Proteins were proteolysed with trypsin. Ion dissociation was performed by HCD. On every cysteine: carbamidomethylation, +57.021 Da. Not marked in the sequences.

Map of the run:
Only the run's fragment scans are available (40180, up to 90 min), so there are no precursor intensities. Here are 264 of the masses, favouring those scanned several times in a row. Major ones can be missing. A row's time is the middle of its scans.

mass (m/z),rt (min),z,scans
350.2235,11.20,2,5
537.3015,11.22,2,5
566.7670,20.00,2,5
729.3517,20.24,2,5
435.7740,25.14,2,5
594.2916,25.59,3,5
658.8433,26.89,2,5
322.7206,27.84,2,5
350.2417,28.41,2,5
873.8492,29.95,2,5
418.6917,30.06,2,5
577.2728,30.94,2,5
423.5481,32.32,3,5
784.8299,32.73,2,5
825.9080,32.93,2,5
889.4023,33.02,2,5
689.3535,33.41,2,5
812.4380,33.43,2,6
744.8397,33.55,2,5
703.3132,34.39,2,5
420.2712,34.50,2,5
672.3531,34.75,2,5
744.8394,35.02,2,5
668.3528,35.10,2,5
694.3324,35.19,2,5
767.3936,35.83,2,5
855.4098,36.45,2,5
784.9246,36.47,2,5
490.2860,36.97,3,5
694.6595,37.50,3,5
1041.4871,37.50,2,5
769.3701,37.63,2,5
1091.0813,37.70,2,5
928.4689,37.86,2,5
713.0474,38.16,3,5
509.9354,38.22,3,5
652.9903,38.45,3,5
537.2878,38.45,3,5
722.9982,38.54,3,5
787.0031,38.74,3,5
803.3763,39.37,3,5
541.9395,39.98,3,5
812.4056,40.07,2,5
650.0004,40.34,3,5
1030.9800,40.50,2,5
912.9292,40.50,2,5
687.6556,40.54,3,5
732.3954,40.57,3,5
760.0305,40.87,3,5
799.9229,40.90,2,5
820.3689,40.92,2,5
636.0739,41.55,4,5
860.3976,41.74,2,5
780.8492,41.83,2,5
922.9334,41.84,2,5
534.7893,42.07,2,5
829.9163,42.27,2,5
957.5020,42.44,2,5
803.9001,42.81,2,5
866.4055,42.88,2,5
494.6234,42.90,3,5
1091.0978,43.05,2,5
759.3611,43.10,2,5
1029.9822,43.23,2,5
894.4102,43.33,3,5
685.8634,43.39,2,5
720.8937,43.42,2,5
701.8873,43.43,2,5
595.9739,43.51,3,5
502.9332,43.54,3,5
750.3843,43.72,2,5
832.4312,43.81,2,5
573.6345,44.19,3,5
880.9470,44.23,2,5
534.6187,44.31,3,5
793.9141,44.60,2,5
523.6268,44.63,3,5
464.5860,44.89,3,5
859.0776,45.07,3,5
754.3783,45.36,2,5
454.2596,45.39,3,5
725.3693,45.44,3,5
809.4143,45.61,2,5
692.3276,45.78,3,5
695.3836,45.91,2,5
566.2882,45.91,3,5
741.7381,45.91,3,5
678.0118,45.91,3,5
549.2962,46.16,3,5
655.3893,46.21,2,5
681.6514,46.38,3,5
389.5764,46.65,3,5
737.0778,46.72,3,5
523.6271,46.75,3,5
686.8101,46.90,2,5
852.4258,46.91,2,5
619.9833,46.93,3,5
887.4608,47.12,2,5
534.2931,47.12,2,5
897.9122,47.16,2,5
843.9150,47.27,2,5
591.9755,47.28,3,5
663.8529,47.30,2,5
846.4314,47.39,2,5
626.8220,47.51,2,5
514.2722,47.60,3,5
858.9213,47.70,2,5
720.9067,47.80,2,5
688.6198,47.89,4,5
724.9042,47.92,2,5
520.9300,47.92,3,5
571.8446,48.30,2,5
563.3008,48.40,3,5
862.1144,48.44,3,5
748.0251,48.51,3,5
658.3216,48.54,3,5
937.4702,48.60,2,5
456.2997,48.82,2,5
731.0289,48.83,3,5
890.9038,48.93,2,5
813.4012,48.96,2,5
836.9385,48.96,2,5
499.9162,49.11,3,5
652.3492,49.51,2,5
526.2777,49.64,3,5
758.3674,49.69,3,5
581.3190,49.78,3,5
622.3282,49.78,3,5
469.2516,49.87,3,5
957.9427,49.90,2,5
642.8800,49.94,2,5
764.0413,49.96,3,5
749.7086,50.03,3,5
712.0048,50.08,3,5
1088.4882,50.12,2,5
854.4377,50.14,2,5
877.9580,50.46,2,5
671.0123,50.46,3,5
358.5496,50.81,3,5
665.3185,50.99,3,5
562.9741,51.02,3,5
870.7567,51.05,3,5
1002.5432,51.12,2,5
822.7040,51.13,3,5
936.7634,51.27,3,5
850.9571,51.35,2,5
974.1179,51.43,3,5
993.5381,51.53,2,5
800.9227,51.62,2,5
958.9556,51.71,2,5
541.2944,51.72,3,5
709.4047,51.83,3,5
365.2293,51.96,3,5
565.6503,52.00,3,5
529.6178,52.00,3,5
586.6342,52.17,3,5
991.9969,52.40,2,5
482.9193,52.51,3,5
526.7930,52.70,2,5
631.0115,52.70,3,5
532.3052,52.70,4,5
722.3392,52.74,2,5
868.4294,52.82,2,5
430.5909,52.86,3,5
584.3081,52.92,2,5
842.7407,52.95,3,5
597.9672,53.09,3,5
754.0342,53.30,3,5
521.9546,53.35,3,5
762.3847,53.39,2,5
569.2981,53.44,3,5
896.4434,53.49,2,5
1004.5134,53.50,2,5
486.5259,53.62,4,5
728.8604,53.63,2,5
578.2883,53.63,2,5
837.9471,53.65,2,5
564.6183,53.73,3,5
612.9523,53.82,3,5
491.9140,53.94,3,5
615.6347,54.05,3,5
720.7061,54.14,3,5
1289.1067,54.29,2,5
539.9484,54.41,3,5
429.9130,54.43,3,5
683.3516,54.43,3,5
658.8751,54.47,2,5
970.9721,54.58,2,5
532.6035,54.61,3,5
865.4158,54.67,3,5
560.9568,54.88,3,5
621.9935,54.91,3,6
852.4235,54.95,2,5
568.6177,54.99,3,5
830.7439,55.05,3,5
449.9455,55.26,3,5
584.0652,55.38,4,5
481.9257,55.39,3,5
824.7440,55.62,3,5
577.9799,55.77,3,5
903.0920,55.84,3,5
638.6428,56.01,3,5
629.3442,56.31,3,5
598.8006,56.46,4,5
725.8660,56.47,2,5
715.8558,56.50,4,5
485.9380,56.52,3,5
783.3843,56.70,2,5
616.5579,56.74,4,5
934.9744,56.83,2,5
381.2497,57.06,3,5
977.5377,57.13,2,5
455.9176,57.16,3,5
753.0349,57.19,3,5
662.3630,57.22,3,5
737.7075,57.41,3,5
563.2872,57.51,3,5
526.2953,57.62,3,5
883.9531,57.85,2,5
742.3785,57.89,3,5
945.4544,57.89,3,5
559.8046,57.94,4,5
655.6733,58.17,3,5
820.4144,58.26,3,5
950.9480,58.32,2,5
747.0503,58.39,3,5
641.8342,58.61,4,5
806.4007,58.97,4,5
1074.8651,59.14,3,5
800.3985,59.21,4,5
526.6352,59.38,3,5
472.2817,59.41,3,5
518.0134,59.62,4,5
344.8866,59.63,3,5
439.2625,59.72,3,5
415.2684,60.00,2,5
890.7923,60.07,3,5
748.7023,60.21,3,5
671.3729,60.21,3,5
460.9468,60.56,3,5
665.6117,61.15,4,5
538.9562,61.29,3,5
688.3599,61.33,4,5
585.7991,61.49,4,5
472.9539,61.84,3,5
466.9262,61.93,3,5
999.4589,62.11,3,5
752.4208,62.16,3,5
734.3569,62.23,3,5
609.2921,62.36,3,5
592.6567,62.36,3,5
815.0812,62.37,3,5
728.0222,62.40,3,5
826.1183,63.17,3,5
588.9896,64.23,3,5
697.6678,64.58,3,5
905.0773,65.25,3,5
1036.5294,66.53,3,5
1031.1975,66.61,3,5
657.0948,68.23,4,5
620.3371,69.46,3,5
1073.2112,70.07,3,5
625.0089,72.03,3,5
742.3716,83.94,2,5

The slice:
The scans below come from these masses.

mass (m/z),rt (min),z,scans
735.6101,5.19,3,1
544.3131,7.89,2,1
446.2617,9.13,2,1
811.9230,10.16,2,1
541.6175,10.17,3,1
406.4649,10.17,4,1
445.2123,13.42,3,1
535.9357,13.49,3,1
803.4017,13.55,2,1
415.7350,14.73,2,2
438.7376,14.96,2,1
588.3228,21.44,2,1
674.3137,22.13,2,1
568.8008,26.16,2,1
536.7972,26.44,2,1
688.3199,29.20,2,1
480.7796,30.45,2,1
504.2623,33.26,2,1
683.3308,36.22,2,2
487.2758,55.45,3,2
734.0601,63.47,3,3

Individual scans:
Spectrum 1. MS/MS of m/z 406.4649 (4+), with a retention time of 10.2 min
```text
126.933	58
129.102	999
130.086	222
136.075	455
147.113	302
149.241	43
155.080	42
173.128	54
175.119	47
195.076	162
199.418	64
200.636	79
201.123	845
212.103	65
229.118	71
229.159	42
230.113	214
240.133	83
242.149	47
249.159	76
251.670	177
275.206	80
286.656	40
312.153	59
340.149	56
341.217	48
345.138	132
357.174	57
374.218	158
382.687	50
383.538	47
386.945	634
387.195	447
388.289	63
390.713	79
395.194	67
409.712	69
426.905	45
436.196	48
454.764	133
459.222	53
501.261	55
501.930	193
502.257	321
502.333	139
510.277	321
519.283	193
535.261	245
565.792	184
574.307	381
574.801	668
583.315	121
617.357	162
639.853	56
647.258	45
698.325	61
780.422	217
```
Fragment matches:
| m/z | ion |
|---|---|
| 147.11 | y1 |
| 275.21 | y2 |
| 388.29 | y3 |
| 502.33 | y4 |
| 251.67 | y4^2+ |
| 617.36 | y5 |
| 780.42 | y6 |
| 390.71 | y6^2+ |
| 454.76 | y7^2+ |
| 519.28 | y8^2+ |
| 583.32 | y9^2+ |
| 639.85 | y10^2+ |
| 426.91 | y10^3+ |
| 230.11 | b2 |
| 345.14 | b3 |
| 129.10 | y1-H2O |
| 130.09 | y1-NH3 |
| 510.28 | y8-H2O^2+ |
| 574.31 | y9-H2O^2+ |
| 574.80 | y9-NH3^2+ |
| 212.10 | b2-H2O |
| 201.12 | DL-CO internal |
| 229.12 | DL internal |
| 242.15 | LQ internal |
| 357.17 | QDL internal |
| 136.08 | Y immonium |
Match: TQDLQEKYDNLKK
P(correct): 0.99

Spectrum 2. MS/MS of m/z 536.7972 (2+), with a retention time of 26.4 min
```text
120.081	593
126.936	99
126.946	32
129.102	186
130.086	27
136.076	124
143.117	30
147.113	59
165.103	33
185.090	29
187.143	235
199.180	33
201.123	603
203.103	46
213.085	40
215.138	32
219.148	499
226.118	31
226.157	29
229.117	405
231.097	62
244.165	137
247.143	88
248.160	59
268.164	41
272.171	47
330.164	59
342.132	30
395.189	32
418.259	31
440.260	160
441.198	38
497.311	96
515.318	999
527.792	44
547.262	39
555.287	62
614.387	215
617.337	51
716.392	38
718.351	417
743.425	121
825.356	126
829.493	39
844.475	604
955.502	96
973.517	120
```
Fragment matches:
| m/z | ion |
|---|---|
| 147.11 | y1 |
| 248.16 | y2 |
| 418.26 | y4 |
| 515.32 | y5 |
| 614.39 | y6 |
| 743.43 | y7 |
| 844.48 | y8 |
| 973.52 | y9 |
| 229.12 | b2 |
| 330.16 | b3 |
| 129.10 | y1-H2O |
| 130.09 | y1-NH3 |
| 497.31 | y5-H2O |
| 955.50 | y9-H2O |
| 441.20 | b4-H2O |
| 201.12 | a2 |
| 527.79 | prec-H2O^2+ |
| 187.14 | LT-CO internal |
| 203.10 | ET-CO internal |
| 213.09 | ET-H2O internal |
| 215.14 | LT internal |
| 231.10 | ET internal |
| 268.16 | PGL internal |
Match: VETEVPGLTK
P(correct): 0.99

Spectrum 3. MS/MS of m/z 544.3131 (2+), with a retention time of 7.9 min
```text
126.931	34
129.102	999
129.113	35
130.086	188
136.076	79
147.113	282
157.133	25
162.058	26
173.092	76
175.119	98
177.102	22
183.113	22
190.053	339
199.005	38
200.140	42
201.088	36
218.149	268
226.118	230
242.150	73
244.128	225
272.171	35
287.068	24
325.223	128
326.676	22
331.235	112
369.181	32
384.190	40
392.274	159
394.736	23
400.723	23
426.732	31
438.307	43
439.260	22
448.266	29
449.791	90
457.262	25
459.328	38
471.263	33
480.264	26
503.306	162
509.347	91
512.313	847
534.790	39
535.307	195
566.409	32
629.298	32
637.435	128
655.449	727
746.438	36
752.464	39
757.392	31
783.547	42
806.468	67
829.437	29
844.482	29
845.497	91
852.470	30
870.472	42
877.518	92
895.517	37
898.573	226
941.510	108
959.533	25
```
Fragment matches:
| m/z | ion |
|---|---|
| 147.11 | y1 |
| 218.15 | y2 |
| 331.24 | y3 |
| 459.33 | y4 |
| 655.45 | y6 |
| 783.55 | y7 |
| 392.27 | y7^2+ |
| 898.57 | y8 |
| 449.79 | y8^2+ |
| 190.05 | b1 |
| 629.30 | b5 |
| 757.39 | b6 |
| 870.47 | b7 |
| 941.51 | b8 |
| 471.26 | b8^2+ |
| 129.10 | y1-H2O |
| 130.09 | y1-NH3 |
| 200.14 | y2-H2O |
| 287.07 | b2-H2O |
| 852.47 | b7-H2O |
| 426.73 | b7-H2O^2+ |
| 877.52 | b8-CH4SO |
| 162.06 | a1 |
| 512.31 | prec-CH4SO^2+ |
| 535.31 | prec-H2O^2+ |
| 244.13 | DK internal |
| 325.22 | KPV internal |
| 438.31 | PVKL internal |
| 509.35 | PVKLA internal |
Match: [Acetyl]-M[Oxidation]DKPVKLAK
P(correct): 0.99

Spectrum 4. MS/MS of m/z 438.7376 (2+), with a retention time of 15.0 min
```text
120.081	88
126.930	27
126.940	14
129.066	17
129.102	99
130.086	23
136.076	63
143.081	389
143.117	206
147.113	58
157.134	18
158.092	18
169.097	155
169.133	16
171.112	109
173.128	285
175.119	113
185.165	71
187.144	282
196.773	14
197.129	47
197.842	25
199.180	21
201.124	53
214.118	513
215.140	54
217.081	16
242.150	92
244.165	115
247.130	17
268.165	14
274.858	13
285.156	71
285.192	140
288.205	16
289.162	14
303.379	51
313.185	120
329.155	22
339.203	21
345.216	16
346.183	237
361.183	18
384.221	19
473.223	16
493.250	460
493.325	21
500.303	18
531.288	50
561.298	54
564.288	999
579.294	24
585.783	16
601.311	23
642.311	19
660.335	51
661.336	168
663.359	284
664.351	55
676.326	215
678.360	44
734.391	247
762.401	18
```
Fragment matches:
| m/z | ion |
|---|---|
| 175.12 | y1 |
| 289.16 | y3 |
| 346.18 | y4 |
| 493.25 | y5 |
| 247.13 | y5^2+ |
| 564.29 | y6 |
| 663.36 | y7 |
| 734.39 | y8 |
| 143.08 | b2 |
| 214.12 | b3 |
| 313.19 | b4 |
| 384.22 | b5 |
| 531.29 | b6 |
| 158.09 | y1-NH3 |
| 329.16 | y4-NH3 |
| 285.19 | a4 |
| 143.12 | AV-CO internal |
| 171.11 | AV internal |
| 242.15 | AAV internal |
| 120.08 | F immonium |
Match: AAAVAFGGGR
P(correct): 0.99

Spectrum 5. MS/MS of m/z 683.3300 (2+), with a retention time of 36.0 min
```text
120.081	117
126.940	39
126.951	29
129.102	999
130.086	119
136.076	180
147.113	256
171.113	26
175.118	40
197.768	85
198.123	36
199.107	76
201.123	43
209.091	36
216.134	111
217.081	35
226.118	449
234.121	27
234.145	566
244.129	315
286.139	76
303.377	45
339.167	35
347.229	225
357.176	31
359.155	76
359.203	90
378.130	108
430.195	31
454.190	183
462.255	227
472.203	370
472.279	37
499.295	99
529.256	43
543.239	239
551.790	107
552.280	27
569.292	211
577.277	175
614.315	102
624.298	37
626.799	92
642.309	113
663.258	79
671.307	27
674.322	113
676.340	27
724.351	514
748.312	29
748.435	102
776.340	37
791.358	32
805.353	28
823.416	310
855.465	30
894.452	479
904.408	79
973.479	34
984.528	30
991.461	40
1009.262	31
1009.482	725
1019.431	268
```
Fragment matches: -
Match: no confident match

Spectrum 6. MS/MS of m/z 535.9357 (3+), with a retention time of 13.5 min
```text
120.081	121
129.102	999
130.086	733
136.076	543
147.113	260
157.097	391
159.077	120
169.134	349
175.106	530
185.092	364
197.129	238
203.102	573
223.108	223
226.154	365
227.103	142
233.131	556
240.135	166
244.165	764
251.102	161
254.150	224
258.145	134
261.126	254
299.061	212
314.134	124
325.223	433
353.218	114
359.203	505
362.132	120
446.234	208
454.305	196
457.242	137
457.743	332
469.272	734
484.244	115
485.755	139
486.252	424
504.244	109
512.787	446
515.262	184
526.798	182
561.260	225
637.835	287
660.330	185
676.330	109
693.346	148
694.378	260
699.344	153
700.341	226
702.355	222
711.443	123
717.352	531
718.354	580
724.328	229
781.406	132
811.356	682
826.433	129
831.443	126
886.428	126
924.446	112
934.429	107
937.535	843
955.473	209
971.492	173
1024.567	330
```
Fragment matches:
| m/z | ion |
|---|---|
| 147.11 | y1 |
| 244.17 | y2 |
| 454.31 | y4 |
| 711.44 | y6 |
| 937.54 | y8 |
| 469.27 | y8^2+ |
| 1024.57 | y9 |
| 512.79 | y9^2+ |
| 637.84 | y11^2+ |
| 702.36 | y12^2+ |
| 203.10 | b2 |
| 129.10 | y1-H2O |
| 130.09 | y1-NH3 |
| 226.15 | y2-H2O |
| 693.35 | y12-H2O^2+ |
| 185.09 | b2-H2O |
| 314.13 | b3-H2O |
| 175.11 | a2 |
| 694.38 | PEEKPI internal |
| 136.08 | Y immonium |
Match: TTESYSPEEKPIPK
P(correct): 0.90

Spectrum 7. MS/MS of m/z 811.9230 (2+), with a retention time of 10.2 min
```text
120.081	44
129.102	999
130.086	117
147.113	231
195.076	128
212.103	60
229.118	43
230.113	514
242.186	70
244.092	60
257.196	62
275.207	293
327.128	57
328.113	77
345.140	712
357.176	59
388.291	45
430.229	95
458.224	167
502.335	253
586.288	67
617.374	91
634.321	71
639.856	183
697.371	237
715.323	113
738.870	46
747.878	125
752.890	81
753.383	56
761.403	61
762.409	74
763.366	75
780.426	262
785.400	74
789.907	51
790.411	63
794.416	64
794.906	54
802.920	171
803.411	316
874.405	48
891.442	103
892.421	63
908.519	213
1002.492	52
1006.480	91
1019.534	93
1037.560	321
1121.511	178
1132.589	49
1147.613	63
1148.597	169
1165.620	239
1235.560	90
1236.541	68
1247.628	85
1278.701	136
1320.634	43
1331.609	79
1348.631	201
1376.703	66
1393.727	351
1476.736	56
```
The same neutral mass as scan 1, at another charge and at about the same time. The peaks in common include scan 1's b2, b3, y1, y2, y3, y4, y6 and y10^2+.
Fragment matches:
| m/z | ion |
|---|---|
| 147.11 | y1 |
| 275.21 | y2 |
| 388.29 | y3 |
| 502.34 | y4 |
| 780.43 | y6 |
| 908.52 | y7 |
| 1037.56 | y8 |
| 1165.62 | y9 |
| 1278.70 | y10 |
| 639.86 | y10^2+ |
| 1393.73 | y11 |
| 697.37 | y11^2+ |
| 761.40 | y12^2+ |
| 230.11 | b2 |
| 345.14 | b3 |
| 458.22 | b4 |
| 586.29 | b5 |
| 715.32 | b6 |
| 1006.48 | b8 |
| 1121.51 | b9 |
| 1235.56 | b10 |
| 1348.63 | b11 |
| 1476.74 | b12 |
| 738.87 | b12^2+ |
| 129.10 | y1-H2O |
| 130.09 | y1-NH3 |
| 257.20 | y2-H2O |
| 762.41 | y6-H2O |
| 1147.61 | y9-H2O |
| 1148.60 | y9-NH3 |
| 1376.70 | y11-NH3 |
| 752.89 | y12-NH3^2+ |
| 212.10 | b2-H2O |
| 327.13 | b3-H2O |
| 328.11 | b3-NH3 |
| 1331.61 | b11-NH3 |
| 430.23 | a4 |
| 1320.63 | a11 |
| 802.92 | prec-H2O^2+ |
| 803.41 | prec-NH3^2+ |
| 229.12 | DL internal |
| 242.19 | LK internal |
| 244.09 | QD internal |
| 357.18 | QDL internal |
Match: TQDLQEKYDNLKK
P(correct): 0.99

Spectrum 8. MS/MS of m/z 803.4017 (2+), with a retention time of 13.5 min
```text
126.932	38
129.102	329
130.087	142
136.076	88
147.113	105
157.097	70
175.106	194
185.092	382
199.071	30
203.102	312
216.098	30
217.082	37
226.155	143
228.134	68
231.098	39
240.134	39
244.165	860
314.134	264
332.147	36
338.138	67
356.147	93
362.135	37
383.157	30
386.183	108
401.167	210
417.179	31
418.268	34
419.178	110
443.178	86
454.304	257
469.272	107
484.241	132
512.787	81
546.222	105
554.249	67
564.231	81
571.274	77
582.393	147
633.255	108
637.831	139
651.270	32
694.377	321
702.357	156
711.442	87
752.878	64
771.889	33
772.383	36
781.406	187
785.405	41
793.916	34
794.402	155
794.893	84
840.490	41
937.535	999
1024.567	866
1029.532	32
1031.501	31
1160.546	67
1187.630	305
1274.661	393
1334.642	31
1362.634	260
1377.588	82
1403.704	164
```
The same neutral mass as scan 6, in a different charge state and at about the same time. The peaks in common include that scan's y4, y6, y8, y8^2+, y9, y9^2+, y11^2+ and y12^2+.
Fragment matches:
| m/z | ion |
|---|---|
| 147.11 | y1 |
| 244.17 | y2 |
| 454.30 | y4 |
| 582.39 | y5 |
| 711.44 | y6 |
| 840.49 | y7 |
| 937.54 | y8 |
| 469.27 | y8^2+ |
| 1024.57 | y9 |
| 512.79 | y9^2+ |
| 1187.63 | y10 |
| 1274.66 | y11 |
| 637.83 | y11^2+ |
| 1403.70 | y12 |
| 702.36 | y12^2+ |
| 752.88 | y13^2+ |
| 203.10 | b2 |
| 332.15 | b3 |
| 419.18 | b4 |
| 1362.63 | b12 |
| 129.10 | y1-H2O |
| 130.09 | y1-NH3 |
| 226.16 | y2-H2O |
| 185.09 | b2-H2O |
| 314.13 | b3-H2O |
| 401.17 | b4-H2O |
| 564.23 | b5-H2O |
| 651.27 | b6-H2O |
| 175.11 | a2 |
| 1334.64 | a12 |
| 794.40 | prec-H2O^2+ |
| 794.89 | prec-NH3^2+ |
| 199.07 | ES-H2O internal |
| 217.08 | ES internal |
| 231.10 | TE internal |
| 356.15 | PEE internal |
| 443.18 | SPEE internal |
| 484.24 | PEEK internal |
| 694.38 | PEEKPI internal |
| 136.08 | Y immonium |
Match: TTESYSPEEKPIPK
P(correct): 0.99

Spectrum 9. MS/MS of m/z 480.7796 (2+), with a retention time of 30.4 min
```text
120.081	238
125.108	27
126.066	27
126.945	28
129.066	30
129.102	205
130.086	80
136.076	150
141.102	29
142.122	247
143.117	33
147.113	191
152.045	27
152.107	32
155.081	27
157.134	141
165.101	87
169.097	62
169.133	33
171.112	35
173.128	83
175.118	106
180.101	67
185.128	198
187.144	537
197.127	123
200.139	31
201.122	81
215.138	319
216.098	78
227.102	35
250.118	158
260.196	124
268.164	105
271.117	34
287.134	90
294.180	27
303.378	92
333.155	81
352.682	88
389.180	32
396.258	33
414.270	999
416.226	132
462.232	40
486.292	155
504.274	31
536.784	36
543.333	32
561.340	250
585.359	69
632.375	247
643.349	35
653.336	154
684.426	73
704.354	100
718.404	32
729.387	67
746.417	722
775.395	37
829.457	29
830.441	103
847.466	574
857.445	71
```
Fragment matches:
| m/z | ion |
|---|---|
| 147.11 | y1 |
| 260.20 | y2 |
| 414.27 | y4 |
| 561.34 | y5 |
| 632.38 | y6 |
| 746.42 | y7 |
| 847.47 | y8 |
| 215.14 | b2 |
| 129.10 | y1-H2O |
| 130.09 | y1-NH3 |
| 396.26 | y4-H2O |
| 729.39 | y7-NH3 |
| 829.46 | y8-H2O |
| 830.44 | y8-NH3 |
| 197.13 | b2-H2O |
| 187.14 | a2 |
| 143.12 | GL-CO internal |
| 155.08 | PG internal |
| 171.11 | GL internal |
| 216.10 | TN internal |
| 268.16 | PGL internal |
| 287.13 | TNA internal |
| 333.16 | NAF internal |
| 120.08 | F immonium |
Match: ITNAFPGLK
P(correct): 0.99

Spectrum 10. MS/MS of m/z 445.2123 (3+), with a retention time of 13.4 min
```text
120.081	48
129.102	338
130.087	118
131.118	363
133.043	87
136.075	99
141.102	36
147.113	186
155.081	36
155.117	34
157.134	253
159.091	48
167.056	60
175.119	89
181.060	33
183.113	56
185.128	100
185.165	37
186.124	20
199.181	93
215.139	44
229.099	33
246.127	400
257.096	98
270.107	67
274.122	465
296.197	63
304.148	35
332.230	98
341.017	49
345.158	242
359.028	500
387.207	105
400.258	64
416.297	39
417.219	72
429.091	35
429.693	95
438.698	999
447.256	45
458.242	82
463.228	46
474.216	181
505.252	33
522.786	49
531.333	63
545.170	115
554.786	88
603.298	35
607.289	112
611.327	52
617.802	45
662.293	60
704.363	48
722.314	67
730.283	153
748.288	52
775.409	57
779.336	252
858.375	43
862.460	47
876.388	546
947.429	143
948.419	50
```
Fragment matches:
| m/z | ion |
|---|---|
| 175.12 | y1 |
| 438.70 | y8^2+ |
| 185.13 | b2 |
| 345.16 | b3 |
| 458.24 | b4 |
| 662.29 | b6 |
| 876.39 | b8 |
| 947.43 | b9 |
| 429.69 | y8-H2O^2+ |
| 858.38 | b8-H2O |
| 157.13 | a2 |
| 387.21 | LCL internal |
| 417.22 | LM[Oxidation]GV internal |
| 133.04 | C(cam) immonium |
Match: ALCLM[Oxidation]GVDADPR
P(correct): 0.95

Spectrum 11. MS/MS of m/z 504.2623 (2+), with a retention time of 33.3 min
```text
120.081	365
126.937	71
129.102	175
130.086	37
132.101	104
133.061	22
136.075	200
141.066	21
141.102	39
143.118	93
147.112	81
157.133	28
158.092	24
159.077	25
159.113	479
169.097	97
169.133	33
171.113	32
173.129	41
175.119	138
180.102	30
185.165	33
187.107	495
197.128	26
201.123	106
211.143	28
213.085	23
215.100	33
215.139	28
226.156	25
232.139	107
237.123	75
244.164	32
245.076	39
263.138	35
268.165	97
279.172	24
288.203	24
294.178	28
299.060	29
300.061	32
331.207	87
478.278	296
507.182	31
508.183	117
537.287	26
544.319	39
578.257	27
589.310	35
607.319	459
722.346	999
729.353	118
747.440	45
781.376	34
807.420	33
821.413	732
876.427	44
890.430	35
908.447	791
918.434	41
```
Fragment matches:
| m/z | ion |
|---|---|
| 175.12 | y1 |
| 232.14 | y2 |
| 331.21 | y3 |
| 478.28 | y4 |
| 607.32 | y5 |
| 722.35 | y6 |
| 821.41 | y7 |
| 908.45 | y8 |
| 187.11 | b2 |
| 158.09 | y1-NH3 |
| 589.31 | y5-H2O |
| 890.43 | y8-H2O |
| 169.10 | b2-H2O |
| 268.17 | b3-H2O |
| 159.11 | a2 |
| 215.10 | VD internal |
| 245.08 | DE internal |
| 120.08 | F immonium |
Match: VSVDEFVGR
P(correct): 0.99

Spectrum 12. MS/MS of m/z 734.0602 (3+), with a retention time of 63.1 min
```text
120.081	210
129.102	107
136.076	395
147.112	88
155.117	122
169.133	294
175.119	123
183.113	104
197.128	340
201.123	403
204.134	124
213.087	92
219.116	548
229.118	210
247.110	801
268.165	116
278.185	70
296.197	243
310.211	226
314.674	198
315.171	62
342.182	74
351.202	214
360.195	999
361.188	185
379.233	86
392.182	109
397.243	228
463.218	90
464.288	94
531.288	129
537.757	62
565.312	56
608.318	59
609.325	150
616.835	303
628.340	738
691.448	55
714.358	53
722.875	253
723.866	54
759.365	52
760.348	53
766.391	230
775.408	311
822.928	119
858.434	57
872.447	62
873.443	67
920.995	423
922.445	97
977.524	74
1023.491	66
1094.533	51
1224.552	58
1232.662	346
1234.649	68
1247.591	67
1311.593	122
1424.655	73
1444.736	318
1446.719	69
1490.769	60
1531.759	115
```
Fragment matches:
| m/z | ion |
|---|---|
| 147.11 | y1 |
| 204.13 | y2 |
| 351.20 | y3 |
| 464.29 | y4 |
| 691.45 | y6 |
| 1232.66 | y11 |
| 616.84 | y11^2+ |
| 1444.74 | y13 |
| 722.88 | y13^2+ |
| 1531.76 | y14 |
| 766.39 | y14^2+ |
| 822.93 | y15^2+ |
| 921.00 | y17^2+ |
| 977.52 | y18^2+ |
| 247.11 | b2 |
| 360.20 | b3 |
| 129.10 | y1-H2O |
| 608.32 | y11-NH3^2+ |
| 714.36 | y13-NH3^2+ |
| 183.11 | b2-CH4SO |
| 296.20 | b3-CH4SO |
| 342.18 | b3-H2O |
| 219.12 | a2 |
| 169.13 | PV-CO internal |
| 197.13 | PV internal |
| 201.12 | LS internal |
| 213.09 | PD internal |
| 310.21 | VLP internal |
| 397.24 | PVLS internal |
| 609.33 | PVLSPD internal |
| 120.08 | F immonium |
Match: M[Oxidation]VLPVLSPDPNTNDKVIFGK
P(correct): 0.99
Probably co-isolated: DLYANTVLSGGSTM[Oxidation]FPGIADR/3 at m/z 734.36, with y1 175.12, b2 229.12, b3 392.18, b4 463.22, y5 531.29, y6 628.34, y7 775.41, y8 922.45, y9 1023.49, y13 1311.59

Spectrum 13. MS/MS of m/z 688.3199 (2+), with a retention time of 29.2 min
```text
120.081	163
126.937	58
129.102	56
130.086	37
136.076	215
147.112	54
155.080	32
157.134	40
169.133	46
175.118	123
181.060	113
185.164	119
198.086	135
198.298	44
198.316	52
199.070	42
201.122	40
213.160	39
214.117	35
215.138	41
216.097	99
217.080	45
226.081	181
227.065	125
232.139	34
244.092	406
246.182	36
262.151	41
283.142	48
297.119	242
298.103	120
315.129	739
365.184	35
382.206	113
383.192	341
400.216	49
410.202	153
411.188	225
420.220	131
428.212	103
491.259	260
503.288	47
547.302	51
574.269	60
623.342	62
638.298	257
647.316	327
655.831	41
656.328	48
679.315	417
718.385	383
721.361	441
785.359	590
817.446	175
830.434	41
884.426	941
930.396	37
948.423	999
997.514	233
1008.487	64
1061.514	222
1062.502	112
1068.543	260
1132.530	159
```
Fragment matches:
| m/z | ion |
|---|---|
| 175.12 | y1 |
| 262.15 | y2 |
| 420.22 | y4 |
| 491.26 | y5 |
| 638.30 | y6 |
| 785.36 | y7 |
| 948.42 | y8 |
| 1061.51 | y9 |
| 244.09 | b2 |
| 315.13 | b3 |
| 428.21 | b4 |
| 721.36 | y7-CH4SO |
| 884.43 | y8-CH4SO |
| 997.51 | y9-CH4SO |
| 1068.54 | y10-CH4SO |
| 226.08 | b2-H2O |
| 227.07 | b2-NH3 |
| 297.12 | b3-H2O |
| 298.10 | b3-NH3 |
| 410.20 | b4-H2O |
| 411.19 | b4-NH3 |
| 216.10 | a2 |
| 400.22 | a4 |
| 679.32 | prec-H2O^2+ |
| 120.08 | F immonium |
| 136.08 | Y immonium |
Match: QDAIYFM[Oxidation]AGTSR
P(correct): 0.99

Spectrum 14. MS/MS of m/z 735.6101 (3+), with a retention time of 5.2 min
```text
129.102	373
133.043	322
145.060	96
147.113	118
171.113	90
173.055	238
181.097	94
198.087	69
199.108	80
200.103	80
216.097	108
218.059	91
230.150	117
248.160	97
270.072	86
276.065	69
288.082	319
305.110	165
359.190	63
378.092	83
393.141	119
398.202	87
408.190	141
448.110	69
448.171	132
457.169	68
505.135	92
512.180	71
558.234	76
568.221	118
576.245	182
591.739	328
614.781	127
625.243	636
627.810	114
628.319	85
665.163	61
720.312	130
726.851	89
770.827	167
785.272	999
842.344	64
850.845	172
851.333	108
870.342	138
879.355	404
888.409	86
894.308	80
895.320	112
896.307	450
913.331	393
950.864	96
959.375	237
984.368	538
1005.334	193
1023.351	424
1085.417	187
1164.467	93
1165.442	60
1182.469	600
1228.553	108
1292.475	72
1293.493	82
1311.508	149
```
Fragment matches:
| m/z | ion |
|---|---|
| 147.11 | y1 |
| 248.16 | y2 |
| 408.19 | y3 |
| 568.22 | y4 |
| 625.24 | y5 |
| 785.27 | y6 |
| 393.14 | y6^2+ |
| 913.33 | y7 |
| 457.17 | y7^2+ |
| 984.37 | y8 |
| 1085.42 | y9 |
| 1182.47 | y10 |
| 591.74 | y10^2+ |
| 1311.51 | y11 |
| 720.31 | y12^2+ |
| 770.83 | y13^2+ |
| 850.85 | y14^2+ |
| 879.36 | y15^2+ |
| 959.38 | y16^2+ |
| 173.06 | b2 |
| 288.08 | b3 |
| 448.11 | b4 |
| 505.14 | b5 |
| 665.16 | b6 |
| 894.31 | b8 |
| 1023.35 | b9 |
| 512.18 | b9^2+ |
| 1292.48 | b12 |
| 129.10 | y1-H2O |
| 230.15 | y2-H2O |
| 895.32 | y7-H2O |
| 896.31 | y7-NH3 |
| 1164.47 | y10-H2O |
| 1165.44 | y10-NH3 |
| 1293.49 | y11-H2O |
| 870.34 | y15-H2O^2+ |
| 950.86 | y16-NH3^2+ |
| 270.07 | b3-H2O |
| 1005.33 | b9-H2O |
| 145.06 | a2 |
| 171.11 | PT-CO internal |
| 181.10 | PT-H2O internal |
| 199.11 | PT internal |
| 200.10 | AQ internal |
| 218.06 | CG internal |
| 276.07 | DC internal |
| 359.19 | TKE internal |
| 378.09 | CGC internal |
| 398.20 | PTAQ internal |
| 558.23 | PTAQC internal |
| 133.04 | C(cam) immonium |
Match: DGDCGCTKEPTAQCGCCTK
P(correct): 0.99

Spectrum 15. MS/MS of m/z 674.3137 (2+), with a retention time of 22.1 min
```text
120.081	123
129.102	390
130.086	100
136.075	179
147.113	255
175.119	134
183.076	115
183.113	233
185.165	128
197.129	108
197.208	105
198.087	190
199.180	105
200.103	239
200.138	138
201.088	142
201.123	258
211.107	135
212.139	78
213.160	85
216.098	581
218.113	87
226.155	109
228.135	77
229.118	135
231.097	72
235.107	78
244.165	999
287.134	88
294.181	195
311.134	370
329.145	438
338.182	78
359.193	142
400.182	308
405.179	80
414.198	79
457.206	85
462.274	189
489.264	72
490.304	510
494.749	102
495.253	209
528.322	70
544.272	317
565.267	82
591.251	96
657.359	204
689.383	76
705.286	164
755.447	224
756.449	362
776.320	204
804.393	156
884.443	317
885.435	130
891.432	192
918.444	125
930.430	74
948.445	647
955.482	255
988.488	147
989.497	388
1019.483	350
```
Fragment matches:
| m/z | ion |
|---|---|
| 147.11 | y1 |
| 244.17 | y2 |
| 359.19 | y3 |
| 544.27 | y5 |
| 657.36 | y6 |
| 804.39 | y7 |
| 891.43 | y8 |
| 948.45 | y9 |
| 1019.48 | y10 |
| 201.09 | b2 |
| 329.15 | b3 |
| 400.18 | b4 |
| 457.21 | b5 |
| 129.10 | y1-H2O |
| 130.09 | y1-NH3 |
| 226.16 | y2-H2O |
| 884.44 | y9-CH4SO |
| 930.43 | y9-H2O |
| 955.48 | y10-CH4SO |
| 565.27 | y11-H2O^2+ |
| 183.08 | b2-H2O |
| 311.13 | b3-H2O |
| 198.09 | AGS-H2O internal |
| 216.10 | AGS internal |
| 287.13 | SQA internal |
| 405.18 | GSM[Oxidation]L internal |
| 414.20 | LGQD internal |
Match: [Acetyl]-ASQAGSM[Oxidation]LGQDPK
P(correct): 0.99

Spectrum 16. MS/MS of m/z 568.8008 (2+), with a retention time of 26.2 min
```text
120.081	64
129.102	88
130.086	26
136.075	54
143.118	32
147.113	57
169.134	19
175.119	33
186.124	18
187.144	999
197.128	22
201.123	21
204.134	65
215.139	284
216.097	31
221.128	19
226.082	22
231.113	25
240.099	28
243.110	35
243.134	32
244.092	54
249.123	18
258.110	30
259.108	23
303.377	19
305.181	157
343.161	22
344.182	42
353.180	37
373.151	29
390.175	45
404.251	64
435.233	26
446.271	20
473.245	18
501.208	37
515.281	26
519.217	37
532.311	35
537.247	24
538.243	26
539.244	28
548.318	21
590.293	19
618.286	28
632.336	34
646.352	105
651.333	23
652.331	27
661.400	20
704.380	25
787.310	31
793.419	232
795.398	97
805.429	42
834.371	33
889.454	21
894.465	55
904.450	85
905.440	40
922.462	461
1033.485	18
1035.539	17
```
Fragment matches:
| m/z | ion |
|---|---|
| 147.11 | y1 |
| 204.13 | y2 |
| 305.18 | y3 |
| 404.25 | y4 |
| 532.31 | y5 |
| 646.35 | y6 |
| 793.42 | y7 |
| 922.46 | y8 |
| 1035.54 | y9 |
| 215.14 | b2 |
| 344.18 | b3 |
| 129.10 | y1-H2O |
| 130.09 | y1-NH3 |
| 186.12 | y2-H2O |
| 515.28 | y5-NH3 |
| 904.45 | y8-H2O |
| 905.44 | y8-NH3 |
| 197.13 | b2-H2O |
| 187.14 | a2 |
| 201.12 | VT internal |
| 243.11 | NQ internal |
| 243.13 | LE internal |
| 390.18 | FNQ internal |
| 519.22 | EFNQ internal |
| 120.08 | F immonium |
Match: TLEFNQVTGK
P(correct): 0.99

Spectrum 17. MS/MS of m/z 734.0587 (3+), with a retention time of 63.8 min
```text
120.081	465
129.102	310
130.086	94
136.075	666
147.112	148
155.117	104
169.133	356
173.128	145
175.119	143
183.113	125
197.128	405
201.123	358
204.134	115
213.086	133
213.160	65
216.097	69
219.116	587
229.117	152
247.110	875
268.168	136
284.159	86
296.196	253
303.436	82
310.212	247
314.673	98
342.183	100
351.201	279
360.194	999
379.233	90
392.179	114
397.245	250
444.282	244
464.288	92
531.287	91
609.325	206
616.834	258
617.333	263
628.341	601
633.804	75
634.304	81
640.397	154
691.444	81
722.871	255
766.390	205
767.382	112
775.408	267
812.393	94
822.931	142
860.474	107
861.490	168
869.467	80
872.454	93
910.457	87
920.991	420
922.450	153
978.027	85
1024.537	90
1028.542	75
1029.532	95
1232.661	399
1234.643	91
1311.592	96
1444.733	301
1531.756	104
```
Same precursor as scan 12. Recurring here: scan 12's y6, y11, y11^2+, y13, y13^2+, y14^2+, y15^2+ and y17^2+.
Fragment matches:
| m/z | ion |
|---|---|
| 147.11 | y1 |
| 204.13 | y2 |
| 351.20 | y3 |
| 464.29 | y4 |
| 691.44 | y6 |
| 1232.66 | y11 |
| 616.83 | y11^2+ |
| 1444.73 | y13 |
| 722.87 | y13^2+ |
| 766.39 | y14^2+ |
| 822.93 | y15^2+ |
| 920.99 | y17^2+ |
| 247.11 | b2 |
| 360.19 | b3 |
| 129.10 | y1-H2O |
| 130.09 | y1-NH3 |
| 183.11 | b2-CH4SO |
| 296.20 | b3-CH4SO |
| 342.18 | b3-H2O |
| 219.12 | a2 |
| 169.13 | PV-CO internal |
| 173.13 | LS-CO internal |
| 197.13 | PV internal |
| 201.12 | LS internal |
| 213.09 | PD internal |
| 213.16 | VL internal |
| 216.10 | NT internal |
| 310.21 | VLP internal |
| 397.25 | PVLS internal |
| 609.33 | PVLSPD internal |
| 120.08 | F immonium |
| 617.33 | y11^2+ isotope |
Match: M[Oxidation]VLPVLSPDPNTNDKVIFGK
P(correct): 0.99
Probably co-isolated: DLYANTVLSGGSTM[Oxidation]FPGIADR/3 at m/z 734.36, with y1 175.12, b2 229.12, b3 392.18, y5 531.29, y6 628.34, y7 775.41, y13 1311.59

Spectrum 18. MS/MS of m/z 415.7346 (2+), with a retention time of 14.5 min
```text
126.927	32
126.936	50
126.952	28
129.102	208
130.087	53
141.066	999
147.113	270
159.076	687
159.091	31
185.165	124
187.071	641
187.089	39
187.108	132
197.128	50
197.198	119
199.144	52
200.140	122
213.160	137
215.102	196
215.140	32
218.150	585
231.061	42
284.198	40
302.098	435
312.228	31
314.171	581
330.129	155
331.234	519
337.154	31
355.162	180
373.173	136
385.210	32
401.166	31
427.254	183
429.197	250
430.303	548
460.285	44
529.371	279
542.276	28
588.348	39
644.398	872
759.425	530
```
Fragment matches:
| m/z | ion |
|---|---|
| 147.11 | y1 |
| 218.15 | y2 |
| 331.23 | y3 |
| 430.30 | y4 |
| 529.37 | y5 |
| 644.40 | y6 |
| 759.43 | y7 |
| 187.07 | b2 |
| 302.10 | b3 |
| 401.17 | b4 |
| 129.10 | y1-H2O |
| 130.09 | y1-NH3 |
| 200.14 | y2-H2O |
| 159.08 | a2 |
| 373.17 | a4 |
| 185.17 | VI-CO internal |
| 187.11 | DV-CO internal |
| 199.14 | VV internal |
| 213.16 | VI internal |
| 215.10 | DV internal |
| 231.06 | DD internal |
| 284.20 | VIA internal |
| 312.23 | VVI internal |
| 314.17 | DVV internal |
| 330.13 | DDV internal |
| 427.25 | DVVI internal |
| 429.20 | DDVV internal |
Match: ADDVVIAK
P(correct): 0.99

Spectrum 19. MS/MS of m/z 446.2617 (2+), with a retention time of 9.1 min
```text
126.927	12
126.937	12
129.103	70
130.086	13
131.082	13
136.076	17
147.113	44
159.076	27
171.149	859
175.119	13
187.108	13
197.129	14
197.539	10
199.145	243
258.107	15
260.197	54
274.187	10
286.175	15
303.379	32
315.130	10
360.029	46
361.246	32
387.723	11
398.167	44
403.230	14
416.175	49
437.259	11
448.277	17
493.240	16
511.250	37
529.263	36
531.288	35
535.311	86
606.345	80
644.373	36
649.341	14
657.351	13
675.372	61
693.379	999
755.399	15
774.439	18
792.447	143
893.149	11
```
Fragment matches:
| m/z | ion |
|---|---|
| 147.11 | y1 |
| 260.20 | y2 |
| 361.25 | y3 |
| 448.28 | y4 |
| 535.31 | y5 |
| 606.35 | y6 |
| 693.38 | y7 |
| 792.45 | y8 |
| 199.15 | b2 |
| 286.18 | b3 |
| 129.10 | y1-H2O |
| 130.09 | y1-NH3 |
| 675.37 | y7-H2O |
| 774.44 | y8-H2O |
| 387.72 | y8-H2O^2+ |
| 171.15 | a2 |
| 437.26 | prec-H2O^2+ |
| 131.08 | SA-CO internal |
| 159.08 | SA internal |
| 187.11 | VS internal |
Match: VVSASSTLK
P(correct): 0.99

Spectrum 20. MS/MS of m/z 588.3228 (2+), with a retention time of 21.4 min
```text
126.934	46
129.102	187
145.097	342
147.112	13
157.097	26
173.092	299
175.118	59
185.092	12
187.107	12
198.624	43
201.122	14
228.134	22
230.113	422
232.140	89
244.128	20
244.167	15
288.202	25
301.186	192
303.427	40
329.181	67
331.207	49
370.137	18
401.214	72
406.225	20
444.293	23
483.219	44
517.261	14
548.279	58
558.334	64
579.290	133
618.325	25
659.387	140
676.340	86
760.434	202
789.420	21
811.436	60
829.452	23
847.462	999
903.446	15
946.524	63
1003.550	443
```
Fragment matches:
| m/z | ion |
|---|---|
| 175.12 | y1 |
| 232.14 | y2 |
| 331.21 | y3 |
| 444.29 | y4 |
| 558.33 | y5 |
| 659.39 | y6 |
| 760.43 | y7 |
| 847.46 | y8 |
| 946.52 | y9 |
| 1003.55 | y10 |
| 173.09 | b2 |
| 230.11 | b3 |
| 329.18 | b4 |
| 517.26 | b6 |
| 829.45 | y8-H2O |
| 145.10 | a2 |
| 301.19 | a4 |
| 129.10 | GV-CO internal |
| 157.10 | GV internal |
| 187.11 | VS internal |
| 228.13 | NL internal |
| 244.13 | GVS internal |
Match: TAGVSTTNLVGR
P(correct): 0.99

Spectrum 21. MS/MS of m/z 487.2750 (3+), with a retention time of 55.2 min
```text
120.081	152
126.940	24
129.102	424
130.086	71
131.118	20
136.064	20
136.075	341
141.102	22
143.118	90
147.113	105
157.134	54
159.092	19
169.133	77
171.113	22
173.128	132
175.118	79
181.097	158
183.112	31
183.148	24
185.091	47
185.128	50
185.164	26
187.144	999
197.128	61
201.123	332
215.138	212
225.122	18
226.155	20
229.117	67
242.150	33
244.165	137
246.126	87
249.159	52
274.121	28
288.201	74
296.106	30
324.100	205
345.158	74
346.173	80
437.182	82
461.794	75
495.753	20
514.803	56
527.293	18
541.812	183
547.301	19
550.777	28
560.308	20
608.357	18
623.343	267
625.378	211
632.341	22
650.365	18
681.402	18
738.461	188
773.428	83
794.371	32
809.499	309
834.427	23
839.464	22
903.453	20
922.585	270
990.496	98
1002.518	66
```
Fragment matches:
| m/z | ion |
|---|---|
| 147.11 | y1 |
| 244.17 | y2 |
| 625.38 | y6 |
| 738.46 | y7 |
| 809.50 | y8 |
| 922.59 | y9 |
| 461.79 | y9^2+ |
| 541.81 | y10^2+ |
| 623.34 | y11^2+ |
| 215.14 | b2 |
| 129.10 | y1-H2O |
| 130.09 | y1-NH3 |
| 226.16 | y2-H2O |
| 608.36 | y6-NH3 |
| 197.13 | b2-H2O |
| 187.14 | a2 |
| 143.12 | LG-CO internal |
| 157.13 | LA-CO internal |
| 171.11 | LG internal |
| 185.13 | LA internal |
| 242.15 | ALG internal |
| 246.13 | CL-CO internal |
| 274.12 | CL internal |
| 296.11 | YC-CO internal |
| 324.10 | YC internal |
| 345.16 | CLA internal |
| 437.18 | LYC internal |
| 136.08 | Y immonium |
Match: TLYCLALGRPAPK
P(correct): 0.99

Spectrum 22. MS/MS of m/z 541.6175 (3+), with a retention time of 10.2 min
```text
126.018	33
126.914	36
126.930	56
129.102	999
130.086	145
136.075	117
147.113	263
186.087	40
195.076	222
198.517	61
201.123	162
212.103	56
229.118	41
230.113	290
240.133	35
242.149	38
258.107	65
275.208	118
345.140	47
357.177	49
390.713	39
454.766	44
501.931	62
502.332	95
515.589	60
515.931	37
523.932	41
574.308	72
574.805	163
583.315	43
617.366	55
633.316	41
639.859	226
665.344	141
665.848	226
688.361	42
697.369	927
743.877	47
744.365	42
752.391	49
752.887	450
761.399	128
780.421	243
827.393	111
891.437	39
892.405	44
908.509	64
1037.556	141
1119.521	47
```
Same neutral mass as scan 1, at another charge and at about the same time. The peaks in common include that scan's y2, y4, y5, y6, y6^2+, y7^2+, y9^2+ and y10^2+.
Fragment matches:
| m/z | ion |
|---|---|
| 147.11 | y1 |
| 275.21 | y2 |
| 502.33 | y4 |
| 617.37 | y5 |
| 780.42 | y6 |
| 390.71 | y6^2+ |
| 908.51 | y7 |
| 454.77 | y7^2+ |
| 1037.56 | y8 |
| 583.32 | y9^2+ |
| 639.86 | y10^2+ |
| 697.37 | y11^2+ |
| 761.40 | y12^2+ |
| 230.11 | b2 |
| 345.14 | b3 |
| 129.10 | y1-H2O |
| 130.09 | y1-NH3 |
| 574.31 | y9-H2O^2+ |
| 574.81 | y9-NH3^2+ |
| 688.36 | y11-H2O^2+ |
| 752.39 | y12-H2O^2+ |
| 752.89 | y12-NH3^2+ |
| 212.10 | b2-H2O |
| 201.12 | DL-CO internal |
| 229.12 | DL internal |
| 242.15 | LQ internal |
| 258.11 | QE internal |
| 357.18 | QDL internal |
| 136.08 | Y immonium |
Match: TQDLQEKYDNLKK
P(correct): 0.99

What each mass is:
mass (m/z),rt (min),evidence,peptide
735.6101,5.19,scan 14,DGDCGCTKEPTAQCGCCTK
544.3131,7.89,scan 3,[Acetyl]-M[Oxidation]DKPVKLAK
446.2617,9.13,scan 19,VVSASSTLK
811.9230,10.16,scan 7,TQDLQEKYDNLKK
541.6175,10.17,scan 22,TQDLQEKYDNLKK
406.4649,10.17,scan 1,TQDLQEKYDNLKK
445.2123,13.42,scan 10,ALCLM[Oxidation]GVDADPR
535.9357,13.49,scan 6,TTESYSPEEKPIPK
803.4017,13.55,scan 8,TTESYSPEEKPIPK
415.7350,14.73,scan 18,ADDVVIAK
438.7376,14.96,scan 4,AAAVAFGGGR
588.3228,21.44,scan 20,TAGVSTTNLVGR
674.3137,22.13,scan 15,[Acetyl]-ASQAGSM[Oxidation]LGQDPK
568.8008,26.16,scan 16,TLEFNQVTGK
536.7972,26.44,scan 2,VETEVPGLTK
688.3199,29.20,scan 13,QDAIYFM[Oxidation]AGTSR
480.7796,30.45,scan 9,ITNAFPGLK
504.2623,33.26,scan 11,VSVDEFVGR
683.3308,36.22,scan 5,not assigned
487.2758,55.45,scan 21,TLYCLALGRPAPK
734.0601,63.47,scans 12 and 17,M[Oxidation]VLPVLSPDPNTNDKVIFGK